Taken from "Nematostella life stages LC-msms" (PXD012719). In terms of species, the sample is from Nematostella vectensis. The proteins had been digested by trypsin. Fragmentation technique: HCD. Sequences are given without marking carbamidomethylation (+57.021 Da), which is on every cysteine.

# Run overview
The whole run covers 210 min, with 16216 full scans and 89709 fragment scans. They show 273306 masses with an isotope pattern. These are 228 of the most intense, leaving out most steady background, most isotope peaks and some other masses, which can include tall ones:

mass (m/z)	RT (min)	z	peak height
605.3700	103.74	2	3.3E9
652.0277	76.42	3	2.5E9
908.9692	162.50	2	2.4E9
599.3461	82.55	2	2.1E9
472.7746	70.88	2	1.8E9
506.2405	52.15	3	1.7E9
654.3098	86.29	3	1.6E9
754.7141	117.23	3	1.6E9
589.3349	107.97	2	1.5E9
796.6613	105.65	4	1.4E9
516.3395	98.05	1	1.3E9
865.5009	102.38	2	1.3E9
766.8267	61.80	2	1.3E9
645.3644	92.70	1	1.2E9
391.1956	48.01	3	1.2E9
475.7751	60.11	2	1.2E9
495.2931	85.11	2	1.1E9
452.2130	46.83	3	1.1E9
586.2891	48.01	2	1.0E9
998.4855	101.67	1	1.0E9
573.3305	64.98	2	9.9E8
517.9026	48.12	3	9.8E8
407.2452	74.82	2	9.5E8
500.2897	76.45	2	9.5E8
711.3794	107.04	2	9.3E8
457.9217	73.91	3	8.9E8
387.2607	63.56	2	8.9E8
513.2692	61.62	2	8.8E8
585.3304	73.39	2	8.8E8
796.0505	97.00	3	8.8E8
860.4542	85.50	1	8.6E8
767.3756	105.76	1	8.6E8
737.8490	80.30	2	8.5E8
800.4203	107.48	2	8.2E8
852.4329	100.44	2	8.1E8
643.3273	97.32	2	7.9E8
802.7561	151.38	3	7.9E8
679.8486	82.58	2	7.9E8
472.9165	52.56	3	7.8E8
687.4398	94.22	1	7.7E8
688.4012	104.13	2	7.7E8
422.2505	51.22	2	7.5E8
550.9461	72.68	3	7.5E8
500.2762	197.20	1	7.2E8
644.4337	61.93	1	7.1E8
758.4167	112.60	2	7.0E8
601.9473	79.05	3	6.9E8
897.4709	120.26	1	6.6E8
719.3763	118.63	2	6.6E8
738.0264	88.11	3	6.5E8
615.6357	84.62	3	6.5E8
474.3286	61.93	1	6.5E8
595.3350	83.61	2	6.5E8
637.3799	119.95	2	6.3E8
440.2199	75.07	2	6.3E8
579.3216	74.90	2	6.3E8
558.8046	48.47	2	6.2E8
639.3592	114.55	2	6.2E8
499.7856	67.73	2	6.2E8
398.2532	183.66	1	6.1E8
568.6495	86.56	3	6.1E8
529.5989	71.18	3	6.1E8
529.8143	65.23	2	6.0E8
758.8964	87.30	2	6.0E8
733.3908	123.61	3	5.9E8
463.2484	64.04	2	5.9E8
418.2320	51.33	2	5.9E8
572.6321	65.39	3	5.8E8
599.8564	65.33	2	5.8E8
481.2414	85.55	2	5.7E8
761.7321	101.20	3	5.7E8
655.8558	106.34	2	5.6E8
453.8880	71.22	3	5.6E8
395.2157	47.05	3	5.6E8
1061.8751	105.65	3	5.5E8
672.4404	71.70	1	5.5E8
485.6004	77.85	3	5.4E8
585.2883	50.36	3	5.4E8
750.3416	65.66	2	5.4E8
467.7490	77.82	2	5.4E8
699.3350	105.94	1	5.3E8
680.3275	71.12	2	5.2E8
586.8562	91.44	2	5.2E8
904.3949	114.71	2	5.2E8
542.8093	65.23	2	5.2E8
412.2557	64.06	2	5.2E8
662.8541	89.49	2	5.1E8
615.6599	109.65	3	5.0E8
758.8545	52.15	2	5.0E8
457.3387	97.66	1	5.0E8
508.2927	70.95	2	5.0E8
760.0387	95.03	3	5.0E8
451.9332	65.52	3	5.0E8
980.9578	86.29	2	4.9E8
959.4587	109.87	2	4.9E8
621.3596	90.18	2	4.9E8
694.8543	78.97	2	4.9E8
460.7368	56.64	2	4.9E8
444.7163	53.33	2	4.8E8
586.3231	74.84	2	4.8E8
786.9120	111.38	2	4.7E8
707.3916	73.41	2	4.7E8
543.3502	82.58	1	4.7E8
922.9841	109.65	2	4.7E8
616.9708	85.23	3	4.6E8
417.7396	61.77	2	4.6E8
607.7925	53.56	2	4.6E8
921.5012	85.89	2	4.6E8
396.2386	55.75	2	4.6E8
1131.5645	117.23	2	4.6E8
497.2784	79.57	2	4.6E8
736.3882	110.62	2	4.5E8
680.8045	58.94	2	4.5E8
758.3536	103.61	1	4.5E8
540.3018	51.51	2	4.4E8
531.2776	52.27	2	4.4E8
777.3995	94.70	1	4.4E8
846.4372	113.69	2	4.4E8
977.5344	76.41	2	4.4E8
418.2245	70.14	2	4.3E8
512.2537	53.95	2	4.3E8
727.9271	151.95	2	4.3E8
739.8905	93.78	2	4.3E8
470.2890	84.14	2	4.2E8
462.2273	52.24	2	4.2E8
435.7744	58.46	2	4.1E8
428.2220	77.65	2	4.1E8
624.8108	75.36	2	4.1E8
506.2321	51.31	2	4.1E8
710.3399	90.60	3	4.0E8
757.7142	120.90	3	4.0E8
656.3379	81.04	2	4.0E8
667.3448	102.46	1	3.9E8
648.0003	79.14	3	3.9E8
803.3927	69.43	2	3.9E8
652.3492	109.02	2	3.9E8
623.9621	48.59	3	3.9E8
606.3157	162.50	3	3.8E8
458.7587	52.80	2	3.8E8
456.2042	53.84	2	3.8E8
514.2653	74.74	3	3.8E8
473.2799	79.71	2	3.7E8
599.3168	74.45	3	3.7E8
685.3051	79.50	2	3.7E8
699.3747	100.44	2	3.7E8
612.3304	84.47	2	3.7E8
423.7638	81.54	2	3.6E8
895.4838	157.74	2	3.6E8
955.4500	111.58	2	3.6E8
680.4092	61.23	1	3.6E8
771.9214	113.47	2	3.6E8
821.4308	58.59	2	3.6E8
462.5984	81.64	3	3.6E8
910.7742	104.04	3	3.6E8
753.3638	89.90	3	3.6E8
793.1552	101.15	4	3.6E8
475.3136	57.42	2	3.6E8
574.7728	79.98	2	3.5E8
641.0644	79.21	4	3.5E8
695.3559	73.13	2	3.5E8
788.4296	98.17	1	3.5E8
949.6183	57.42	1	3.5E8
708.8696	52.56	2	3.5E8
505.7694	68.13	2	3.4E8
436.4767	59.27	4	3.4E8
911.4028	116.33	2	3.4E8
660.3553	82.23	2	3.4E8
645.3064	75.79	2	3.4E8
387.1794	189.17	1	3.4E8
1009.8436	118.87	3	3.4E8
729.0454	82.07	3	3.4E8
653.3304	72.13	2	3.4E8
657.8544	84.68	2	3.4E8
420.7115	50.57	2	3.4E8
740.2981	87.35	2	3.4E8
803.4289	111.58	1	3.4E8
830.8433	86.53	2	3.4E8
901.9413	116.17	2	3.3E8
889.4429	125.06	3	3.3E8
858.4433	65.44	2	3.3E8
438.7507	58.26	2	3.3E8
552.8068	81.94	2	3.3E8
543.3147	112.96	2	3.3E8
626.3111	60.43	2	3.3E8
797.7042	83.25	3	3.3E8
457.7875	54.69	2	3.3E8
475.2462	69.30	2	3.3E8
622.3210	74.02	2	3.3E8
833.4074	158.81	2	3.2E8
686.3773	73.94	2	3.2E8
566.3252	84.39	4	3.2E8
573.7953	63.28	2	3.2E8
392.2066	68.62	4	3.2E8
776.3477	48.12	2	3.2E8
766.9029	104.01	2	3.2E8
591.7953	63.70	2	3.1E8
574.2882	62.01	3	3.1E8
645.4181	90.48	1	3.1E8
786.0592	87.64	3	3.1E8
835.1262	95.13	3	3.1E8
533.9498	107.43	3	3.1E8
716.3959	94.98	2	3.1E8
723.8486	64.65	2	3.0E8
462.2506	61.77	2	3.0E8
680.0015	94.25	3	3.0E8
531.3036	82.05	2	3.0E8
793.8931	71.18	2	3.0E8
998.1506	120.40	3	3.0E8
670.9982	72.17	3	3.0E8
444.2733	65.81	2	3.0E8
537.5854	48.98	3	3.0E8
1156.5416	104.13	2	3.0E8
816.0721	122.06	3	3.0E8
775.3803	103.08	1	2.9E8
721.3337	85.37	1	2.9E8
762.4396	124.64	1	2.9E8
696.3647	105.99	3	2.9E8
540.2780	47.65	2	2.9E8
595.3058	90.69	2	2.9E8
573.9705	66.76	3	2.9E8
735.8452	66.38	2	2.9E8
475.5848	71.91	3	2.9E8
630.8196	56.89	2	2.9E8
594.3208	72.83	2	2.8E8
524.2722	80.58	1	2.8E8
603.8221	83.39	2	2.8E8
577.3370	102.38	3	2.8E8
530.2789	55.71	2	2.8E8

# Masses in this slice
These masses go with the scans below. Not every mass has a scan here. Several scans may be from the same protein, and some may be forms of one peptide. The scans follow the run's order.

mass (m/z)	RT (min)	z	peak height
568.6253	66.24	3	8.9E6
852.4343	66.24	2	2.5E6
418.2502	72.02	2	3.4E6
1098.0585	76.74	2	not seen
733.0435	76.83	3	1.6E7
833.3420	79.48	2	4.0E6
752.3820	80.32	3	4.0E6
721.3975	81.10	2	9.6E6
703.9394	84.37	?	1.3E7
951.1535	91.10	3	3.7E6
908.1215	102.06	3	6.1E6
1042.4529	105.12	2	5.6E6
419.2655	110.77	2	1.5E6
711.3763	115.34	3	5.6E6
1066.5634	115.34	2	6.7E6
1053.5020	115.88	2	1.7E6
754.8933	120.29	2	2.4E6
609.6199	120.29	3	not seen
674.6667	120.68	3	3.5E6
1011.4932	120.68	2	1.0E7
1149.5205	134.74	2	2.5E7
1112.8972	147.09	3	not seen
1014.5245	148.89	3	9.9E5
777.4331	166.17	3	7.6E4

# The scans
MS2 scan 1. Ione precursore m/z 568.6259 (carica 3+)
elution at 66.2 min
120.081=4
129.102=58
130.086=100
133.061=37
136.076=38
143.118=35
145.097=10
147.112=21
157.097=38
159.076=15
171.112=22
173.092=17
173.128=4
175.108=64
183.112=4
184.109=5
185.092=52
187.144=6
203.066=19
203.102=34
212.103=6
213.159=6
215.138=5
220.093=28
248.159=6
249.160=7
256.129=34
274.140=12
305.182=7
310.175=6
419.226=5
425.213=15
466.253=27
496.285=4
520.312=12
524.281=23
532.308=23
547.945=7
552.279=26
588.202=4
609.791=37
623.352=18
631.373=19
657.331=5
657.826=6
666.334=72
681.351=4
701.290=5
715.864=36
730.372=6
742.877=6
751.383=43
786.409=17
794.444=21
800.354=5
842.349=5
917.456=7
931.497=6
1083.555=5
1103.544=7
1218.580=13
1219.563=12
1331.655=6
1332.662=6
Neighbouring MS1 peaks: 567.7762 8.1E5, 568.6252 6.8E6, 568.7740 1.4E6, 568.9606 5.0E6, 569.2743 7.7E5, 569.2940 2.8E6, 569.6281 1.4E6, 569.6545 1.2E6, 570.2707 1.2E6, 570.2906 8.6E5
Ion assignments: 147.112 = y1, 248.159 = y2, 305.182 = y3, 419.226 = y4, 532.308 = y5, 631.373 = y6, 794.444 = y7, 931.497 = y8, 466.253 = y8^2+, 1103.544 = y10, 552.279 = y10^2+, 1218.580 = y11, 609.791 = y11^2+, 1331.655 = y12, 666.334 = y12^2+, 715.864 = y13^2+, 751.383 = y14^2+, 203.102 = b2, 274.140 = b3, 129.102 = y1-H2O, 130.086 = y1-NH3, 657.331 = y12-H2O^2+, 657.826 = y12-NH3^2+, 742.877 = y14-NH3^2+, 185.092 = b2-H2O, 256.129 = b3-H2O, 175.108 = a2, 143.118 = int(AV-CO), 145.097 = int(TA-CO), 159.076 = int(GT), 171.112 = int(AV), 173.092 = int(TA), 213.159 = int(VL), 136.076 = imm(Y), 1332.662 = y12 M+1
Match: TTAVLDGDHYVLNGTK
Match confidence: secure, 99%
Lower-ranked matches: none
Source protein: Short-chain specific acyl-CoA dehydrogenase, mitochondrial (NEMVEDRAFT_v1g179716, A7RMA8)

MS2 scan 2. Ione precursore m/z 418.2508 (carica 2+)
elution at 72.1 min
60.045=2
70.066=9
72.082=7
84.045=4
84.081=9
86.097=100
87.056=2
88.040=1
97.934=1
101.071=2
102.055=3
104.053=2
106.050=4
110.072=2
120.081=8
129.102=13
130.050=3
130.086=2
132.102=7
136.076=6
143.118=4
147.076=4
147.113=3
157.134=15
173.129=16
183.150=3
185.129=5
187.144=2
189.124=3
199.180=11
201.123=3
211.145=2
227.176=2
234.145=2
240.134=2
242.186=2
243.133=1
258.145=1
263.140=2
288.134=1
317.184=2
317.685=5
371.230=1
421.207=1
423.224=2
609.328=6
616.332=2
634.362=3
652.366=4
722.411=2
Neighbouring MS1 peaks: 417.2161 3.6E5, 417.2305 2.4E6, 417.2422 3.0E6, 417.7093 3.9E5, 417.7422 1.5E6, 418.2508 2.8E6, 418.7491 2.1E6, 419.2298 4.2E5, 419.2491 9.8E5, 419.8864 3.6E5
Ion assignments: 132.102 = y1, 189.124 = y2, 609.328 = y5, 722.411 = y6, 227.176 = b2, 234.145 = b4-NH3^2+, 199.180 = a2, 240.134 = int(KE-H2O), 242.186 = int(LK), 258.145 = int(KE), 371.230 = int(LKE), 421.207 = int(KEY), 84.045 = imm(E-H2O), 84.081 = imm(K-NH3), 86.097 = imm(L/I), 102.055 = imm(E), 136.076 = imm(Y)
Match: LLKEYGL
Match confidence: probable, 90%
Lower-ranked matches: none
Source protein: Short-chain specific acyl-CoA dehydrogenase, mitochondrial (NEMVEDRAFT_v1g179716, A7RMA8)

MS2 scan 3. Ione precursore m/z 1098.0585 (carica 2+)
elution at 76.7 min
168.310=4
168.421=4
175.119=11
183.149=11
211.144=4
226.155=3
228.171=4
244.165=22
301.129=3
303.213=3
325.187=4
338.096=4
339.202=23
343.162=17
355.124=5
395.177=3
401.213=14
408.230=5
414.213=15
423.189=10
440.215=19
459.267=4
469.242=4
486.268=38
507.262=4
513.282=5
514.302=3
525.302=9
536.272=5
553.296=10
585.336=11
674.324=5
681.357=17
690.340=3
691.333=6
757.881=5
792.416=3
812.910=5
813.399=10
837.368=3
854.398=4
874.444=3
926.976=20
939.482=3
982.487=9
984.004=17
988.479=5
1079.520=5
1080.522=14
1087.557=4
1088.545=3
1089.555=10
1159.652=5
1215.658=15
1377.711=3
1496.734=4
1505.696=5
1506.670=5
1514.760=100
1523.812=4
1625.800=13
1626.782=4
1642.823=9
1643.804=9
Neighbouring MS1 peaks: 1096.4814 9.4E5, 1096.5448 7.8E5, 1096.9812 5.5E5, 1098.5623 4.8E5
Ion assignments: 175.119 = y1, 401.213 = y3, 514.302 = y4, 674.324 = y5, 874.444 = y7, 988.479 = y8, 1087.557 = y9, 1215.658 = y10, 1514.760 = y13, 757.881 = y13^2+, 1642.823 = y14, 926.976 = y16^2+, 984.004 = y17^2+, 343.162 = b3, 440.215 = b4, 553.296 = b5, 681.357 = b6, 1496.734 = y13-H2O, 1625.800 = y14-NH3, 812.910 = y14-H2O^2+, 813.399 = y14-NH3^2+, 423.189 = b4-NH3, 536.272 = b5-NH3, 525.302 = a5, 1089.555 = precursor-NH3^2+, 183.149 = int(PI-CO), 211.144 = int(PI), 228.171 = int(KV), 325.187 = int(NPI), 339.202 = int(PIQ)
Match: LDNPIQPSDKVNTVCLPER
Match confidence: secure, 99%
Lower-ranked matches: none
Source protein: Peptidase S1 domain-containing protein (NEMVEDRAFT_v1g2158, A7SZF8)

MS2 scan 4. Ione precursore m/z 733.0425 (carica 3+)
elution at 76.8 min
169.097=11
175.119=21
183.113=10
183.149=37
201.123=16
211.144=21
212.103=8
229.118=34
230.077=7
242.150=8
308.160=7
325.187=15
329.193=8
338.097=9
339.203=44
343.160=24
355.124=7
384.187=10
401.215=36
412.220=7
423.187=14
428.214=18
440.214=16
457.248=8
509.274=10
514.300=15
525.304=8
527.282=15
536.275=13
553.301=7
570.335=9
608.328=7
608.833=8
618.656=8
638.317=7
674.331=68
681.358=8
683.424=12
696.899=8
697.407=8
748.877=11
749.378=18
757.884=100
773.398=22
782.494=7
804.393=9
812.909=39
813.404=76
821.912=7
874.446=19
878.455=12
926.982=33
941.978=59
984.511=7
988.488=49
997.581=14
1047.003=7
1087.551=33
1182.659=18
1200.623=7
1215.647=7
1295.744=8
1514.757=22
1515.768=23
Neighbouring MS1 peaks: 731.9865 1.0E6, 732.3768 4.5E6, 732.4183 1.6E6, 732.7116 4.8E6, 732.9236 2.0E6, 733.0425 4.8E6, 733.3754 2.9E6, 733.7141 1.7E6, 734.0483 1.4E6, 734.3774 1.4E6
Ion assignments: 175.119 = y1, 401.215 = y3, 514.300 = y4, 674.331 = y5, 773.398 = y6, 874.446 = y7, 988.488 = y8, 1087.551 = y9, 1215.647 = y10, 608.328 = y10^2+, 1514.757 = y13, 757.884 = y13^2+, 821.912 = y14^2+, 878.455 = y15^2+, 926.982 = y16^2+, 229.118 = b2, 343.160 = b3, 440.214 = b4, 553.301 = b5, 681.358 = b6, 384.187 = y3-NH3, 748.877 = y13-H2O^2+, 749.378 = y13-NH3^2+, 812.909 = y14-H2O^2+, 813.404 = y14-NH3^2+, 423.187 = b4-NH3, 536.275 = b5-NH3, 201.123 = a2, 412.220 = a4, 525.304 = a5, 183.149 = int(PI-CO), 211.144 = int(PI), 212.103 = int(NP), 230.077 = int(DN), 242.150 = int(IQ), 325.187 = int(NPI), 339.203 = int(PIQ), 428.214 = int(PSDK), 527.282 = int(PSDKV), 638.317 = int(PIQPSD), 608.833 = y10^2+ M+1, 1515.768 = y13 M+1
Match: LDNPIQPSDKVNTVCLPER via the M+2 peak
Match confidence: secure, 99%
Lower-ranked matches: none
Source protein: Peptidase S1 domain-containing protein (NEMVEDRAFT_v1g2158, A7SZF8)

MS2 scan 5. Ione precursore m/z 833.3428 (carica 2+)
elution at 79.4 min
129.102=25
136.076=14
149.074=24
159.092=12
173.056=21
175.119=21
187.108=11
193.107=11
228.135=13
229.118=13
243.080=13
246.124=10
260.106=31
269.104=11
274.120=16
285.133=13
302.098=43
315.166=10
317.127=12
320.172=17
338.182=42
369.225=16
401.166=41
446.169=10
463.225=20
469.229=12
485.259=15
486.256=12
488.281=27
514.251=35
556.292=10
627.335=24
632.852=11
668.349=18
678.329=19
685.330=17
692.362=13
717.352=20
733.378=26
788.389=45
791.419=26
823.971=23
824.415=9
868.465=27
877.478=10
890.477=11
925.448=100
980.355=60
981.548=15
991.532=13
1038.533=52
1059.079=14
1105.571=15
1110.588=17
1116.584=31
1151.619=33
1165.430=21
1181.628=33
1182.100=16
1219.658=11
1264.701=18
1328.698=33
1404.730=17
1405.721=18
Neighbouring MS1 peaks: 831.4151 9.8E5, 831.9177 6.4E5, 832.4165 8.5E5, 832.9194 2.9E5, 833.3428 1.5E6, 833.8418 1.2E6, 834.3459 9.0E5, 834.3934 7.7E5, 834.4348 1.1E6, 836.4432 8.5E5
Ion assignments: 980.355 = y8, 1165.430 = y10, 228.135 = b3, 315.166 = b4, 136.076 = imm(Y), 159.092 = imm(W)
Match: GAVSWGQPMCGTDHY
Match confidence: uncertain, 55%
Lower-ranked matches: another sequence or form, uncertain, 45%
Source protein: Peptidase S1 domain-containing protein (NEMVEDRAFT_v1g2158, A7SZF8), if the peptide is right

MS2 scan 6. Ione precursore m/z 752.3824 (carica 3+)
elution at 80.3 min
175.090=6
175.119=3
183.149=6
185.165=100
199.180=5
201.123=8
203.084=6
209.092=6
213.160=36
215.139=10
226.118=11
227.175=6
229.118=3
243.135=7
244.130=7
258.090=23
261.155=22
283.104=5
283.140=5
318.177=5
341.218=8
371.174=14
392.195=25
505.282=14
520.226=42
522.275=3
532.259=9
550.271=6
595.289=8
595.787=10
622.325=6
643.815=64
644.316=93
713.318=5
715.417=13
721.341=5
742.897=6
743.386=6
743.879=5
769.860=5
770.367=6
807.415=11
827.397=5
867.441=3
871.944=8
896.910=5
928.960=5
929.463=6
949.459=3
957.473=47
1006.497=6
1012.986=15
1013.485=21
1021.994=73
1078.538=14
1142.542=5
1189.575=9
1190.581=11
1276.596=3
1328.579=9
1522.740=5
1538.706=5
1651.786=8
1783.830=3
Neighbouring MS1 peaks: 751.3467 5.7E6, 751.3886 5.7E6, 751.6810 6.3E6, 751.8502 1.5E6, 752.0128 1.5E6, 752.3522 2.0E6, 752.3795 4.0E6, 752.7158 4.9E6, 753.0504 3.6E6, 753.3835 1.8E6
Ion assignments: 261.155 = y2, 392.195 = y3, 505.282 = y4, 715.417 = y6, 622.325 = y10^2+, 742.897 = y12^2+, 807.415 = y13^2+, 871.944 = y14^2+, 928.960 = y15^2+, 957.473 = y16^2+, 1021.994 = y17^2+, 1078.538 = y18^2+, 213.160 = b2, 244.130 = y2-NH3, 1012.986 = y17-H2O^2+, 1013.485 = y17-NH3^2+, 185.165 = a2, 199.180 = int(LL-CO), 215.139 = int(LE-CO), 227.175 = int(LL), 243.135 = int(LE), 929.463 = y15^2+ M+1
Match: VLEGNEEQIREENPLLMNK
Match confidence: secure, 99%
Lower-ranked matches: none
Source protein: Dedicator of cytokinesis 1 (NEMVEDRAFT_v1g159083, A7RIE1)

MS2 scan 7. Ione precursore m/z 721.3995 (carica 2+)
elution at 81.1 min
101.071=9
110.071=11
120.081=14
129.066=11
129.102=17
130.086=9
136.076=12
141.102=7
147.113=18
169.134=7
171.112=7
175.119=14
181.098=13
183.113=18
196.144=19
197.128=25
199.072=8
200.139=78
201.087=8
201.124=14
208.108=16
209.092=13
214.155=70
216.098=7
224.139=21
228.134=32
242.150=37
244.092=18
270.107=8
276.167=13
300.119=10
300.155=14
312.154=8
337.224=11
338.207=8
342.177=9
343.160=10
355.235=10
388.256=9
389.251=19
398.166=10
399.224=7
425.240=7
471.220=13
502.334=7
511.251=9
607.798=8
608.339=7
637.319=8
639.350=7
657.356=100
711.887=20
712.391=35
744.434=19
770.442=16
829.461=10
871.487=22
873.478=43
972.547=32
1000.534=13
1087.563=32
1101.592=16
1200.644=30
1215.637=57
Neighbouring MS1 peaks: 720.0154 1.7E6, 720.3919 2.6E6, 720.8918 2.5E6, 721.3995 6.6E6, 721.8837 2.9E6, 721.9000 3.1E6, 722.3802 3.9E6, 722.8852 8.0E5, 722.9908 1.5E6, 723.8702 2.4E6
Ion assignments: 147.113 = y1, 388.256 = y3, 657.356 = y6, 770.442 = y7, 871.487 = y8, 1000.534 = y9, 1087.563 = y10, 1200.644 = y11, 242.150 = b2, 355.235 = b3, 129.102 = y1-H2O, 130.086 = y1-NH3, 639.350 = y6-H2O, 224.139 = b2-H2O, 337.224 = b3-H2O, 338.207 = b3-NH3, 425.240 = b4-NH3, 101.071 = a1, 214.155 = a2, 712.391 = precursor-H2O^2+, 270.107 = int(PGD), 398.166 = int(PGDQ), 511.251 = int(PGDQL)
Match: QILSETLPGDQLK
Match confidence: secure, 99%
Lower-ranked matches: none
Source protein: Dedicator of cytokinesis 1 (NEMVEDRAFT_v1g159083, A7RIE1)

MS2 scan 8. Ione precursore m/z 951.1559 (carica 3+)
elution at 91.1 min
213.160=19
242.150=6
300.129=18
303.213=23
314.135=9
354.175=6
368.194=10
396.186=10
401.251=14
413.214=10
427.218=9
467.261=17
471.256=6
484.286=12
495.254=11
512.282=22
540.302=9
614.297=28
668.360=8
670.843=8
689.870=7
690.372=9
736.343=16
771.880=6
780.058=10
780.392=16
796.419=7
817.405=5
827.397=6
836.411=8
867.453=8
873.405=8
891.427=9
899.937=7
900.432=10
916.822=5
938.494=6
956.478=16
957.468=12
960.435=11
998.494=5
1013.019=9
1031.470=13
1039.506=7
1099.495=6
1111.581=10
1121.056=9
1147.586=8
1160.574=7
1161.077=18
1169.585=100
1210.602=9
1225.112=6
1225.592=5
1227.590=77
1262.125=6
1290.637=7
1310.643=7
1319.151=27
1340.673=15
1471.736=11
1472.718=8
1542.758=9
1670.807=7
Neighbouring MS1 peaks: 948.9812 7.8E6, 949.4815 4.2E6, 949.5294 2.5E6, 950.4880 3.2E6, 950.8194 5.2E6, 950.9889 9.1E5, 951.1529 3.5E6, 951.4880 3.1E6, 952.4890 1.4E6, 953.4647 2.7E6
Ion assignments: 303.213 = y2, 736.343 = y6, 873.405 = y7, 960.435 = y8, 1031.470 = y9, 1227.590 = y11, 614.297 = y11^2+, 1340.673 = y12, 670.843 = y12^2+, 1542.758 = y14, 771.880 = y14^2+, 1670.807 = y15, 899.937 = y16^2+, 956.478 = y17^2+, 1013.019 = y18^2+, 1121.056 = y20^2+, 1169.585 = y21^2+, 1262.125 = y23^2+, 1290.637 = y24^2+, 1319.151 = y25^2+, 213.160 = b2, 512.282 = b6, 938.494 = b10, 827.397 = y15-NH3^2+, 891.427 = y16-NH3^2+, 1160.574 = y21-H2O^2+, 1161.077 = y21-NH3^2+, 1225.112 = y22-NH3^2+, 1310.643 = y25-NH3^2+, 495.254 = b6-NH3, 484.286 = a6, 242.150 = int(LQ), 300.129 = int(GGGQ), 314.135 = int(PSE), 427.218 = int(PSEI), 540.302 = int(PSEIL), 668.360 = int(PSEILQ), 900.432 = y16^2+ M+1
Match: LVGGGQPSEILQQAMLPVASHSACDRK via the M+2 peak
Match confidence: secure, 99%
Lower-ranked matches: none
Source protein: Peptidase S1 domain-containing protein (NEMVEDRAFT_v1g2158, A7SZF8)

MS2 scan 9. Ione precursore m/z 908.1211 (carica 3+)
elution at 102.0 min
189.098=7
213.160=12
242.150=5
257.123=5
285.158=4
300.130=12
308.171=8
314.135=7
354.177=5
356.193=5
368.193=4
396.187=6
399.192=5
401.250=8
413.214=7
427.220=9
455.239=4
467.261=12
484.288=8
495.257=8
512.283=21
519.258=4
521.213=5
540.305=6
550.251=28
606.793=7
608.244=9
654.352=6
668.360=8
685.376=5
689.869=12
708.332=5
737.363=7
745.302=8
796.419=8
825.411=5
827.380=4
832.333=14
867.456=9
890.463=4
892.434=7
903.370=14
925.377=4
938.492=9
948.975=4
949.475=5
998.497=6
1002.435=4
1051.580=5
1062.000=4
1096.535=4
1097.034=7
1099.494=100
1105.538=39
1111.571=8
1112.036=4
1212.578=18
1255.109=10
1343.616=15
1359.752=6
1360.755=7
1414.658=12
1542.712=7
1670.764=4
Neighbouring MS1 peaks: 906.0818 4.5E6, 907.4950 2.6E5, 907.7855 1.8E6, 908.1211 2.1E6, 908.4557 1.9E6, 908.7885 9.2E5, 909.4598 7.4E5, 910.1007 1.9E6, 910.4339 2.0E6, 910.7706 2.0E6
Ion assignments: 521.213 = y4, 608.244 = y5, 745.302 = y6, 832.333 = y7, 903.370 = y8, 1002.435 = y9, 1099.494 = y10, 550.251 = y10^2+, 1212.578 = y11, 606.793 = y11^2+, 1343.616 = y12, 1414.658 = y13, 1542.712 = y14, 1670.764 = y15, 892.434 = y16^2+, 948.975 = y17^2+, 1105.538 = y20^2+, 1255.109 = y24^2+, 213.160 = b2, 512.283 = b6, 825.411 = b9, 938.492 = b10, 1051.580 = b11, 827.380 = y15-NH3^2+, 1096.535 = y20-H2O^2+, 1097.034 = y20-NH3^2+, 495.257 = b6-NH3, 484.288 = a6, 242.150 = int(LQ), 257.123 = int(QQ), 300.130 = int(GGGQ), 314.135 = int(PSE), 427.220 = int(PSEI), 540.305 = int(PSEIL), 668.360 = int(PSEILQ), 949.475 = y17^2+ M+1
Match: LVGGGQPSEILQQAMLPVASHSACDR via the M+1 peak
Match confidence: secure, 99%
Lower-ranked matches: none
Source protein: Peptidase S1 domain-containing protein (NEMVEDRAFT_v1g2158, A7SZF8)

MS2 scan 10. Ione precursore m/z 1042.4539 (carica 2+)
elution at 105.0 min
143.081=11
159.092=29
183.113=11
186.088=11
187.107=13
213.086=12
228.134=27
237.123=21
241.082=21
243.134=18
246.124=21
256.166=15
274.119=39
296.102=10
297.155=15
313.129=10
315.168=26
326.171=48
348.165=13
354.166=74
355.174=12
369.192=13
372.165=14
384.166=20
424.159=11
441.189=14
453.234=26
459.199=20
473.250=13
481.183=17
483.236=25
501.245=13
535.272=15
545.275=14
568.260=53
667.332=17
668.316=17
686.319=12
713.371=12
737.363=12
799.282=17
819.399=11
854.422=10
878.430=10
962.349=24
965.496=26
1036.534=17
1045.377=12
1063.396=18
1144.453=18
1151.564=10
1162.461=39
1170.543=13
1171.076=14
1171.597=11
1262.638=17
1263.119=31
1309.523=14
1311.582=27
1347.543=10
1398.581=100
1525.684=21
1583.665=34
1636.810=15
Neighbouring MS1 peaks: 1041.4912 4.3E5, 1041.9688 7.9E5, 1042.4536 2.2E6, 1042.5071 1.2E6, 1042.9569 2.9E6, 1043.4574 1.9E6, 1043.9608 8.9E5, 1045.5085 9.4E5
Ion assignments: 237.123 = y2, 737.363 = y6, 1398.581 = y12, 1583.665 = y14, 228.134 = b3, 315.168 = b4, 501.245 = b5, 686.319 = b7, 1347.543 = b13, 297.155 = b4-H2O, 483.236 = b5-H2O, 668.316 = b7-H2O, 473.250 = a5, 372.165 = int(WGQ), 459.199 = int(SWGQ), 159.092 = imm(W)
Match: GAVSWGQPMCGTDHYTVFA
Match confidence: probable, 90%
Lower-ranked matches: none
Source protein: Peptidase S1 domain-containing protein (NEMVEDRAFT_v1g2158, A7SZF8)

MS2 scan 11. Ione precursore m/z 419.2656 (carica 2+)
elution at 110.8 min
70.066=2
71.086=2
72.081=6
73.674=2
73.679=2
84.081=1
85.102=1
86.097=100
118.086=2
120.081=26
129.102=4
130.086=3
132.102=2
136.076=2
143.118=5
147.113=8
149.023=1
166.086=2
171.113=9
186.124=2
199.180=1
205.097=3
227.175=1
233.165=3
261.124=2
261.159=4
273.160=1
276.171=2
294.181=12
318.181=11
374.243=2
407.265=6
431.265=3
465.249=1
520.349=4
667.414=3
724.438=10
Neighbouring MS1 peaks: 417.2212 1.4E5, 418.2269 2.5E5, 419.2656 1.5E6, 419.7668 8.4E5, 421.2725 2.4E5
Ion assignments: 147.113 = y1, 294.181 = y2, 407.265 = y3, 520.349 = y4, 667.414 = y5, 724.438 = y6, 171.113 = b2, 318.181 = b3, 431.265 = b4, 129.102 = y1-H2O, 130.086 = y1-NH3, 276.171 = y2-H2O, 143.118 = a2, 199.180 = int(LL-CO), 205.097 = int(GF), 227.175 = int(LL), 233.165 = int(FL-CO), 261.159 = int(FL), 374.243 = int(FLL), 84.081 = imm(K-NH3), 86.097 = imm(L/I), 120.081 = imm(F)
Match: LGFLLFK
Match confidence: secure, 99%
Lower-ranked matches: none
Source protein: G protein-coupled receptor kinase (NEMVEDRAFT_v1g246204, A7SMJ7)

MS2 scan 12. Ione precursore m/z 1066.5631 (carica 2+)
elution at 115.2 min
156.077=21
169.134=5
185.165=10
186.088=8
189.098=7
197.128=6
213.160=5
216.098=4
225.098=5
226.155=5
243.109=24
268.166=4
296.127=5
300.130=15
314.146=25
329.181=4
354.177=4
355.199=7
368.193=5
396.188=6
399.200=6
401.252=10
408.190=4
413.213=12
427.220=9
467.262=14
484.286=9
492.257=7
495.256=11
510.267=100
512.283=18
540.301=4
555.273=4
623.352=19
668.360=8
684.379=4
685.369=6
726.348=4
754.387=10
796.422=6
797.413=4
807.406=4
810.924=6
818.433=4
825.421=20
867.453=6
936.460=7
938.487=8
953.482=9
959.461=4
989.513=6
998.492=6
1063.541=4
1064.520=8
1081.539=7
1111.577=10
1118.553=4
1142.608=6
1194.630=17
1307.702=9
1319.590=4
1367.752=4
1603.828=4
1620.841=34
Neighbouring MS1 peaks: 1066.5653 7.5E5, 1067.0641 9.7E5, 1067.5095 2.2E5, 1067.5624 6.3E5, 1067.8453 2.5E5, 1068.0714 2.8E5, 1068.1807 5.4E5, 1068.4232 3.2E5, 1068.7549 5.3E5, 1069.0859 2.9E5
Ion assignments: 156.077 = y1, 243.109 = y2, 314.146 = y3, 413.213 = y4, 510.267 = y5, 623.352 = y6, 754.387 = y7, 953.482 = y9, 1081.539 = y10, 1194.630 = y11, 1620.841 = y15, 810.924 = y15^2+, 213.160 = b2, 512.283 = b6, 825.421 = b9, 938.487 = b10, 1307.702 = b13, 225.098 = y2-H2O, 492.257 = y5-H2O, 936.460 = y9-NH3, 1063.541 = y10-H2O, 1064.520 = y10-NH3, 1603.828 = y15-NH3, 495.256 = b6-NH3, 807.406 = b9-H2O, 185.165 = a2, 484.286 = a6, 797.413 = a9, 169.134 = int(PV-CO), 186.088 = int(GQ), 197.128 = int(PV), 268.166 = int(PVA), 300.130 = int(GGGQ), 355.199 = int(PVAS), 427.220 = int(PSEI), 540.301 = int(PSEIL), 668.360 = int(PSEILQ)
Match: LVGGGQPSEILQQAMLPVASH
Match confidence: secure, 99%
Lower-ranked matches: none
Source protein: Peptidase S1 domain-containing protein (NEMVEDRAFT_v1g2158, A7SZF8)

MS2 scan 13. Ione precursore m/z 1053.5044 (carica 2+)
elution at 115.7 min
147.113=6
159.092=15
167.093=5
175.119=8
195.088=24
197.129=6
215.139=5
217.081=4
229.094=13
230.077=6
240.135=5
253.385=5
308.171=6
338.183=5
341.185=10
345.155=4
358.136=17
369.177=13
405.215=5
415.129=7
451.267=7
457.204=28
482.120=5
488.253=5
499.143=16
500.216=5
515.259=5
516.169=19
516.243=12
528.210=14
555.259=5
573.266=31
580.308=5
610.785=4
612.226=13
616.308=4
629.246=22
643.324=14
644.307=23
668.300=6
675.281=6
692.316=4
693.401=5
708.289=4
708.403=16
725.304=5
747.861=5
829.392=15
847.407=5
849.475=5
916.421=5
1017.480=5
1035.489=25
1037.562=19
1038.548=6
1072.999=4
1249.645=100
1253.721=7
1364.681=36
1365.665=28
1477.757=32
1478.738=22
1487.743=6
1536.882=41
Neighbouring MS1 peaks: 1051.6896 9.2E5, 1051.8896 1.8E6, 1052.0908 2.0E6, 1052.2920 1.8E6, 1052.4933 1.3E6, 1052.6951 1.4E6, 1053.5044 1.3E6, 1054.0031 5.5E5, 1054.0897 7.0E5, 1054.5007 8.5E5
Ion assignments: 175.119 = y1, 338.183 = y2, 451.267 = y3, 580.308 = y4, 693.401 = y5, 849.475 = y7, 1037.562 = y9, 1249.645 = y11, 1364.681 = y12, 1477.757 = y13, 230.077 = b2, 516.169 = b5, 629.246 = b6, 499.143 = b5-NH3, 612.226 = b6-NH3, 725.304 = b7-NH3
Match: NDDGNILDPDSTGVIELYR
Match confidence: secure, 99%
Lower-ranked matches: none
Source protein: Dedicator of cytokinesis 1 (NEMVEDRAFT_v1g159083, A7RIE1)

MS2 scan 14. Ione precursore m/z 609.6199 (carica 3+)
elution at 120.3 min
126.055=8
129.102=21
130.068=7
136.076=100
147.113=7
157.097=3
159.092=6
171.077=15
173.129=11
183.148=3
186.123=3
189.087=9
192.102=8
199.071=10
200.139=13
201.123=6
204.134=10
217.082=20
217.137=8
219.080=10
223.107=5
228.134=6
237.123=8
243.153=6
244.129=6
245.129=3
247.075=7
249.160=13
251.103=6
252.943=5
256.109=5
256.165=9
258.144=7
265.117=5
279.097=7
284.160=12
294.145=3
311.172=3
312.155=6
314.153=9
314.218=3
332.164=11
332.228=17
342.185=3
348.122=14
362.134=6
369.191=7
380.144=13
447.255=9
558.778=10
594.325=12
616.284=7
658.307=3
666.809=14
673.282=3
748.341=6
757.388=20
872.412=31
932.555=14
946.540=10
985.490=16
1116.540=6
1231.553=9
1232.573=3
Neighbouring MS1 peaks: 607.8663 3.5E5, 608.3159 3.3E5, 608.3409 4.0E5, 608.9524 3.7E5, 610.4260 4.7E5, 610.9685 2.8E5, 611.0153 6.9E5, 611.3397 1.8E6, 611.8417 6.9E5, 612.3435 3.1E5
Ion assignments: 147.113 = y1, 204.134 = y2, 332.228 = y3, 447.255 = y4, 594.325 = y5, 757.388 = y6, 872.412 = y7, 985.490 = y8, 1116.540 = y9, 558.778 = y9^2+, 1231.553 = y10, 616.284 = y10^2+, 666.809 = y11^2+, 748.341 = y12^2+, 217.082 = b2, 129.102 = y1-H2O, 186.123 = y2-H2O, 314.218 = y3-H2O, 199.071 = b2-H2O, 312.155 = b3-H2O, 189.087 = a2, 173.129 = int(SL-CO), 201.123 = int(SL), 217.137 = int(MI-CO), 219.080 = int(DM-CO), 237.123 = int(YT-CO), 244.129 = int(DK), 245.129 = int(MI), 247.075 = int(DM), 251.103 = int(DY-CO), 265.117 = int(YT), 279.097 = int(DY), 348.122 = int(TDM), 362.134 = int(YTD-H2O), 380.144 = int(YTD), 136.076 = imm(Y)
Match: ESLYTDMIDYFDKGK via the M+2 peak
Match confidence: secure, 99%
Lower-ranked matches: none
Source protein: Dedicator of cytokinesis 1 (NEMVEDRAFT_v1g159083, A7RIE1)

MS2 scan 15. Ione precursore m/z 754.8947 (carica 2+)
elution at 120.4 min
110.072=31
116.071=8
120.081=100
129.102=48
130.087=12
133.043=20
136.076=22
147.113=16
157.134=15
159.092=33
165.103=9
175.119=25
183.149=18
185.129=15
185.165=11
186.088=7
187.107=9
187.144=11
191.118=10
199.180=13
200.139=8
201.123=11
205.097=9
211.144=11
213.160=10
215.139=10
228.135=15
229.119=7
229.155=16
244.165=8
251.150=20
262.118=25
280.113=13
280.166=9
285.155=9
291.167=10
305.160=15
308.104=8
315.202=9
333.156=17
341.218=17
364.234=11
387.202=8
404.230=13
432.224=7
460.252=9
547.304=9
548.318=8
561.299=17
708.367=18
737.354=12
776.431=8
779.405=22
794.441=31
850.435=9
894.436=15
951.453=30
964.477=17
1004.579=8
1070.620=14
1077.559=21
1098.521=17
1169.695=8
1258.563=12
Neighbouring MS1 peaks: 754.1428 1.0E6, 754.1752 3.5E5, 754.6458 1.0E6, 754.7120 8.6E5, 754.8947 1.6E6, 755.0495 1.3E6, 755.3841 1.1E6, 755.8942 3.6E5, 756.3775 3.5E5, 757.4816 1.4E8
Ion assignments: 147.113 = y1, 291.167 = y3, 737.354 = y7, 850.435 = y8, 964.477 = y9, 1077.559 = y10, 205.097 = b2, 262.118 = b3, 333.156 = b4, 432.224 = b5, 129.102 = y1-H2O, 130.087 = y1-NH3, 187.107 = y2-NH3, 305.160 = a4, 404.230 = a5, 186.088 = int(GGA), 228.135 = int(GAV), 285.155 = int(GGAV), 341.218 = int(LNL), 120.081 = imm(F)
Match: FGGAVLNLSDLMSGK
Match confidence: secure, 99%
Lower-ranked matches: none
Source protein: Dedicator of cytokinesis 1 (NEMVEDRAFT_v1g159083, A7RIE1)

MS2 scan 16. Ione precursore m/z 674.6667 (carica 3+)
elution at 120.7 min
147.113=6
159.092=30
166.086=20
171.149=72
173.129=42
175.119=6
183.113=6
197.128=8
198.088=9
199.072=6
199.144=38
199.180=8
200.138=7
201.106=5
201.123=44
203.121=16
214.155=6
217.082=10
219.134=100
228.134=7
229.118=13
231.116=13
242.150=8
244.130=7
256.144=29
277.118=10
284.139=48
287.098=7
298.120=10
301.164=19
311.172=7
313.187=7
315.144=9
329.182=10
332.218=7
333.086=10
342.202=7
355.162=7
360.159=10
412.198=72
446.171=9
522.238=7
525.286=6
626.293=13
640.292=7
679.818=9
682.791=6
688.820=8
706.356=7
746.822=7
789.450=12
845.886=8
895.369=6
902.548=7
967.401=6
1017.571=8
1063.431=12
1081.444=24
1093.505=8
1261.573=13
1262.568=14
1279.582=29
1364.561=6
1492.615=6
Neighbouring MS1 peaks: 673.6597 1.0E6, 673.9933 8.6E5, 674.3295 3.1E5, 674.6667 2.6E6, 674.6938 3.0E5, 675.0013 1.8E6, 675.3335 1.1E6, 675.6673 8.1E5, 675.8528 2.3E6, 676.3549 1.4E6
Ion assignments: 219.134 = y2, 332.218 = y3, 199.144 = b2, 313.187 = b3, 1093.505 = b11, 1279.582 = b12, 640.292 = b12^2+, 688.820 = b13^2+, 845.886 = b15^2+, 201.123 = y2-H2O, 1261.573 = b12-H2O, 679.818 = b13-H2O^2+, 171.149 = a2, 287.098 = int(NGD), 311.172 = int(QIS-H2O), 329.182 = int(QIS), 412.198 = int(PWQ), 159.092 = imm(W), 1262.568 = b12-H2O M+1
Match: VVNGDNAAQHSWPWQISL
Match confidence: probable, 90%
Lower-ranked matches: none
Source protein: Peptidase S1 domain-containing protein (NEMVEDRAFT_v1g2158, A7SZF8)

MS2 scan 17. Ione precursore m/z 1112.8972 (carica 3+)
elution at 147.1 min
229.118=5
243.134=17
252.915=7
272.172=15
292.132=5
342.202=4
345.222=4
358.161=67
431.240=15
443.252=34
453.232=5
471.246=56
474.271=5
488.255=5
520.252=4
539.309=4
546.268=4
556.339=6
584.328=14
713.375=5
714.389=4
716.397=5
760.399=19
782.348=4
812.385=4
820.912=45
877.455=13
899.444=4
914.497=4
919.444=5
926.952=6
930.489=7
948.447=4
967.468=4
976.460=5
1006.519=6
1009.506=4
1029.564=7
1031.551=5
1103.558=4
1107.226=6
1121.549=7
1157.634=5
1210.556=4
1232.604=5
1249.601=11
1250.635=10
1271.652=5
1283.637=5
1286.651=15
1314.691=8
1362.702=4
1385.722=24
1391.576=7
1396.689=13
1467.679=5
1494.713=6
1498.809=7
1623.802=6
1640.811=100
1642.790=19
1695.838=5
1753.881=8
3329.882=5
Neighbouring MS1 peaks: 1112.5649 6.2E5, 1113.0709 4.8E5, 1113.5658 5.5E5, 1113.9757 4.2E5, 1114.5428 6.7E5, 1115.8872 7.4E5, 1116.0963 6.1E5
Ion assignments: 345.222 = y3, 474.271 = y4, 716.397 = y6, 930.489 = y8, 1029.564 = y9, 1157.634 = y10, 1286.651 = y11, 1385.722 = y12, 1498.809 = y13, 1467.679 = b12, 919.444 = b15^2+, 967.468 = b16-NH3^2+
Match: ENPDHQQYVDQLKELLVEQVDVLEEGIR via the M+1 peak
Match confidence: probable, 90%
Lower-ranked matches: none
Source protein: Dedicator of cytokinesis 1 (NEMVEDRAFT_v1g159083, A7RIE1)

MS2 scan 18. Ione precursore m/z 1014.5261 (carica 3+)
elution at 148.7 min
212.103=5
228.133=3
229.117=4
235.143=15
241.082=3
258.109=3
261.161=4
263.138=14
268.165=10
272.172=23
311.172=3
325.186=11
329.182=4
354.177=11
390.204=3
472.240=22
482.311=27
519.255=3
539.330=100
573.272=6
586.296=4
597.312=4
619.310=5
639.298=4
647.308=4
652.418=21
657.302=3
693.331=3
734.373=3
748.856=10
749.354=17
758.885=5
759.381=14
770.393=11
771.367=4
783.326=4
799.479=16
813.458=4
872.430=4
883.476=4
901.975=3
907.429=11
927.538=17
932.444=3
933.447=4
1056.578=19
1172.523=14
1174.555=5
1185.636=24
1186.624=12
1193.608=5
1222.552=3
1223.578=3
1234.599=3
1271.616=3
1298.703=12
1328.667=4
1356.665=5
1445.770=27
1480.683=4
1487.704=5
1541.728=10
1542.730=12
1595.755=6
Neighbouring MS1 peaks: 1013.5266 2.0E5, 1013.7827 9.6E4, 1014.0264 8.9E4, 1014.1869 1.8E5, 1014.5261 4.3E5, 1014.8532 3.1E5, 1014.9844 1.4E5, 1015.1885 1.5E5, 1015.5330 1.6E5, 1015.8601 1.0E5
Ion assignments: no ion series assigned
Match: no peptide assigned

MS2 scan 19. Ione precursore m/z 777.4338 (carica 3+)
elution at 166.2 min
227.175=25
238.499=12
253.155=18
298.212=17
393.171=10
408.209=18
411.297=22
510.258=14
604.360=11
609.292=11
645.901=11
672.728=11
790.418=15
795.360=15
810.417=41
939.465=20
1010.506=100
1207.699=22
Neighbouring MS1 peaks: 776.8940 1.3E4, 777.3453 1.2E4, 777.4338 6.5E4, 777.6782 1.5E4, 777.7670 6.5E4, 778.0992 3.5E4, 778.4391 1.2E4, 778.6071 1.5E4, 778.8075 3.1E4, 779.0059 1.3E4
Ion assignments: 408.209 = y4, 810.417 = y8, 939.465 = y9, 1010.506 = y10, 227.175 = b2, 298.212 = b3, 411.297 = b4, 1207.699 = b11
Match: LLALIQQALNEIAESTLTSSSK
Match confidence: probable, 90%
Lower-ranked matches: none
Source protein: Mediator of RNA polymerase II transcription subunit 21 (NEMVEDRAFT_v1g86339, A7RLY3)

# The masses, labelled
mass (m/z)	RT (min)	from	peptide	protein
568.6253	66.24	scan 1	TTAVLDGDHYVLNGTK	Short-chain specific acyl-CoA dehydrogenase, mitochondrial (A7RMA8)
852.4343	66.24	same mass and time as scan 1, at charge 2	TTAVLDGDHYVLNGTK	Short-chain specific acyl-CoA dehydrogenase, mitochondrial (A7RMA8)
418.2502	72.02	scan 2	LLKEYGL	Short-chain specific acyl-CoA dehydrogenase, mitochondrial (A7RMA8)
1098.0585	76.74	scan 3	LDNPIQPSDKVNTVCLPER	Peptidase S1 domain-containing protein (A7SZF8)
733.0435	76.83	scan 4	LDNPIQPSDKVNTVCLPER via the M+2 peak	Peptidase S1 domain-containing protein (A7SZF8)
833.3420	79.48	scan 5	GAVSWGQPMCGTDHY (uncertain)	Peptidase S1 domain-containing protein (A7SZF8), if the peptide is right
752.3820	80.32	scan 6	VLEGNEEQIREENPLLMNK	Dedicator of cytokinesis 1 (A7RIE1)
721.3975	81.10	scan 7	QILSETLPGDQLK	Dedicator of cytokinesis 1 (A7RIE1)
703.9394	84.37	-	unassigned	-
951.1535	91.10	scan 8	LVGGGQPSEILQQAMLPVASHSACDRK via the M+2 peak	Peptidase S1 domain-containing protein (A7SZF8)
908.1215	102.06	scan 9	LVGGGQPSEILQQAMLPVASHSACDR via the M+1 peak	Peptidase S1 domain-containing protein (A7SZF8)
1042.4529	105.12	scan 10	GAVSWGQPMCGTDHYTVFA	Peptidase S1 domain-containing protein (A7SZF8)
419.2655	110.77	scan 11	LGFLLFK	G protein-coupled receptor kinase (A7SMJ7)
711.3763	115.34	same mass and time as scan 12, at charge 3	LVGGGQPSEILQQAMLPVASH	Peptidase S1 domain-containing protein (A7SZF8)
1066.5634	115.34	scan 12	LVGGGQPSEILQQAMLPVASH	Peptidase S1 domain-containing protein (A7SZF8)
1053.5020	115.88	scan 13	NDDGNILDPDSTGVIELYR	Dedicator of cytokinesis 1 (A7RIE1)
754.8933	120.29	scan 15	FGGAVLNLSDLMSGK	Dedicator of cytokinesis 1 (A7RIE1)
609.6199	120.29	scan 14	ESLYTDMIDYFDKGK via the M+2 peak	Dedicator of cytokinesis 1 (A7RIE1)
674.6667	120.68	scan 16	VVNGDNAAQHSWPWQISL	Peptidase S1 domain-containing protein (A7SZF8)
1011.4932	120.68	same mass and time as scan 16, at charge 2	VVNGDNAAQHSWPWQISL	Peptidase S1 domain-containing protein (A7SZF8)
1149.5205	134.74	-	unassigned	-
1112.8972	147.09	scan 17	ENPDHQQYVDQLKELLVEQVDVLEEGIR via the M+1 peak	Dedicator of cytokinesis 1 (A7RIE1)
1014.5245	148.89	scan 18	unassigned	-
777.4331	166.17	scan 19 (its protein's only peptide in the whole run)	LLALIQQALNEIAESTLTSSSK	Mediator of RNA polymerase II transcription subunit 21 (A7RLY3) (rests on one peptide)

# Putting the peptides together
- Scans 1 and 2: 2 peptides of Short-chain specific acyl-CoA dehydrogenase, mitochondrial (NEMVEDRAFT_v1g179716, A7RMA8). These scans cover residues 175-190 and 413-419 of its 419 residues.
- Scans 3, 4, 8, 9, 10, 12 and 16: 6 peptides of Peptidase S1 domain-containing protein (NEMVEDRAFT_v1g2158, A7SZF8). These scans cover residues 11-28, 106-124, 142-168 and 211-229 of its 243 residues. Scan 5 may belong here too.
- Scans 6, 7, 13, 14, 15 and 17: 6 peptides of Dedicator of cytokinesis 1 (NEMVEDRAFT_v1g159083, A7RIE1). These scans cover residues 124-136, 161-179, 321-335, 385-403, 1268-1282 and 1539-1566 of its 1746 residues.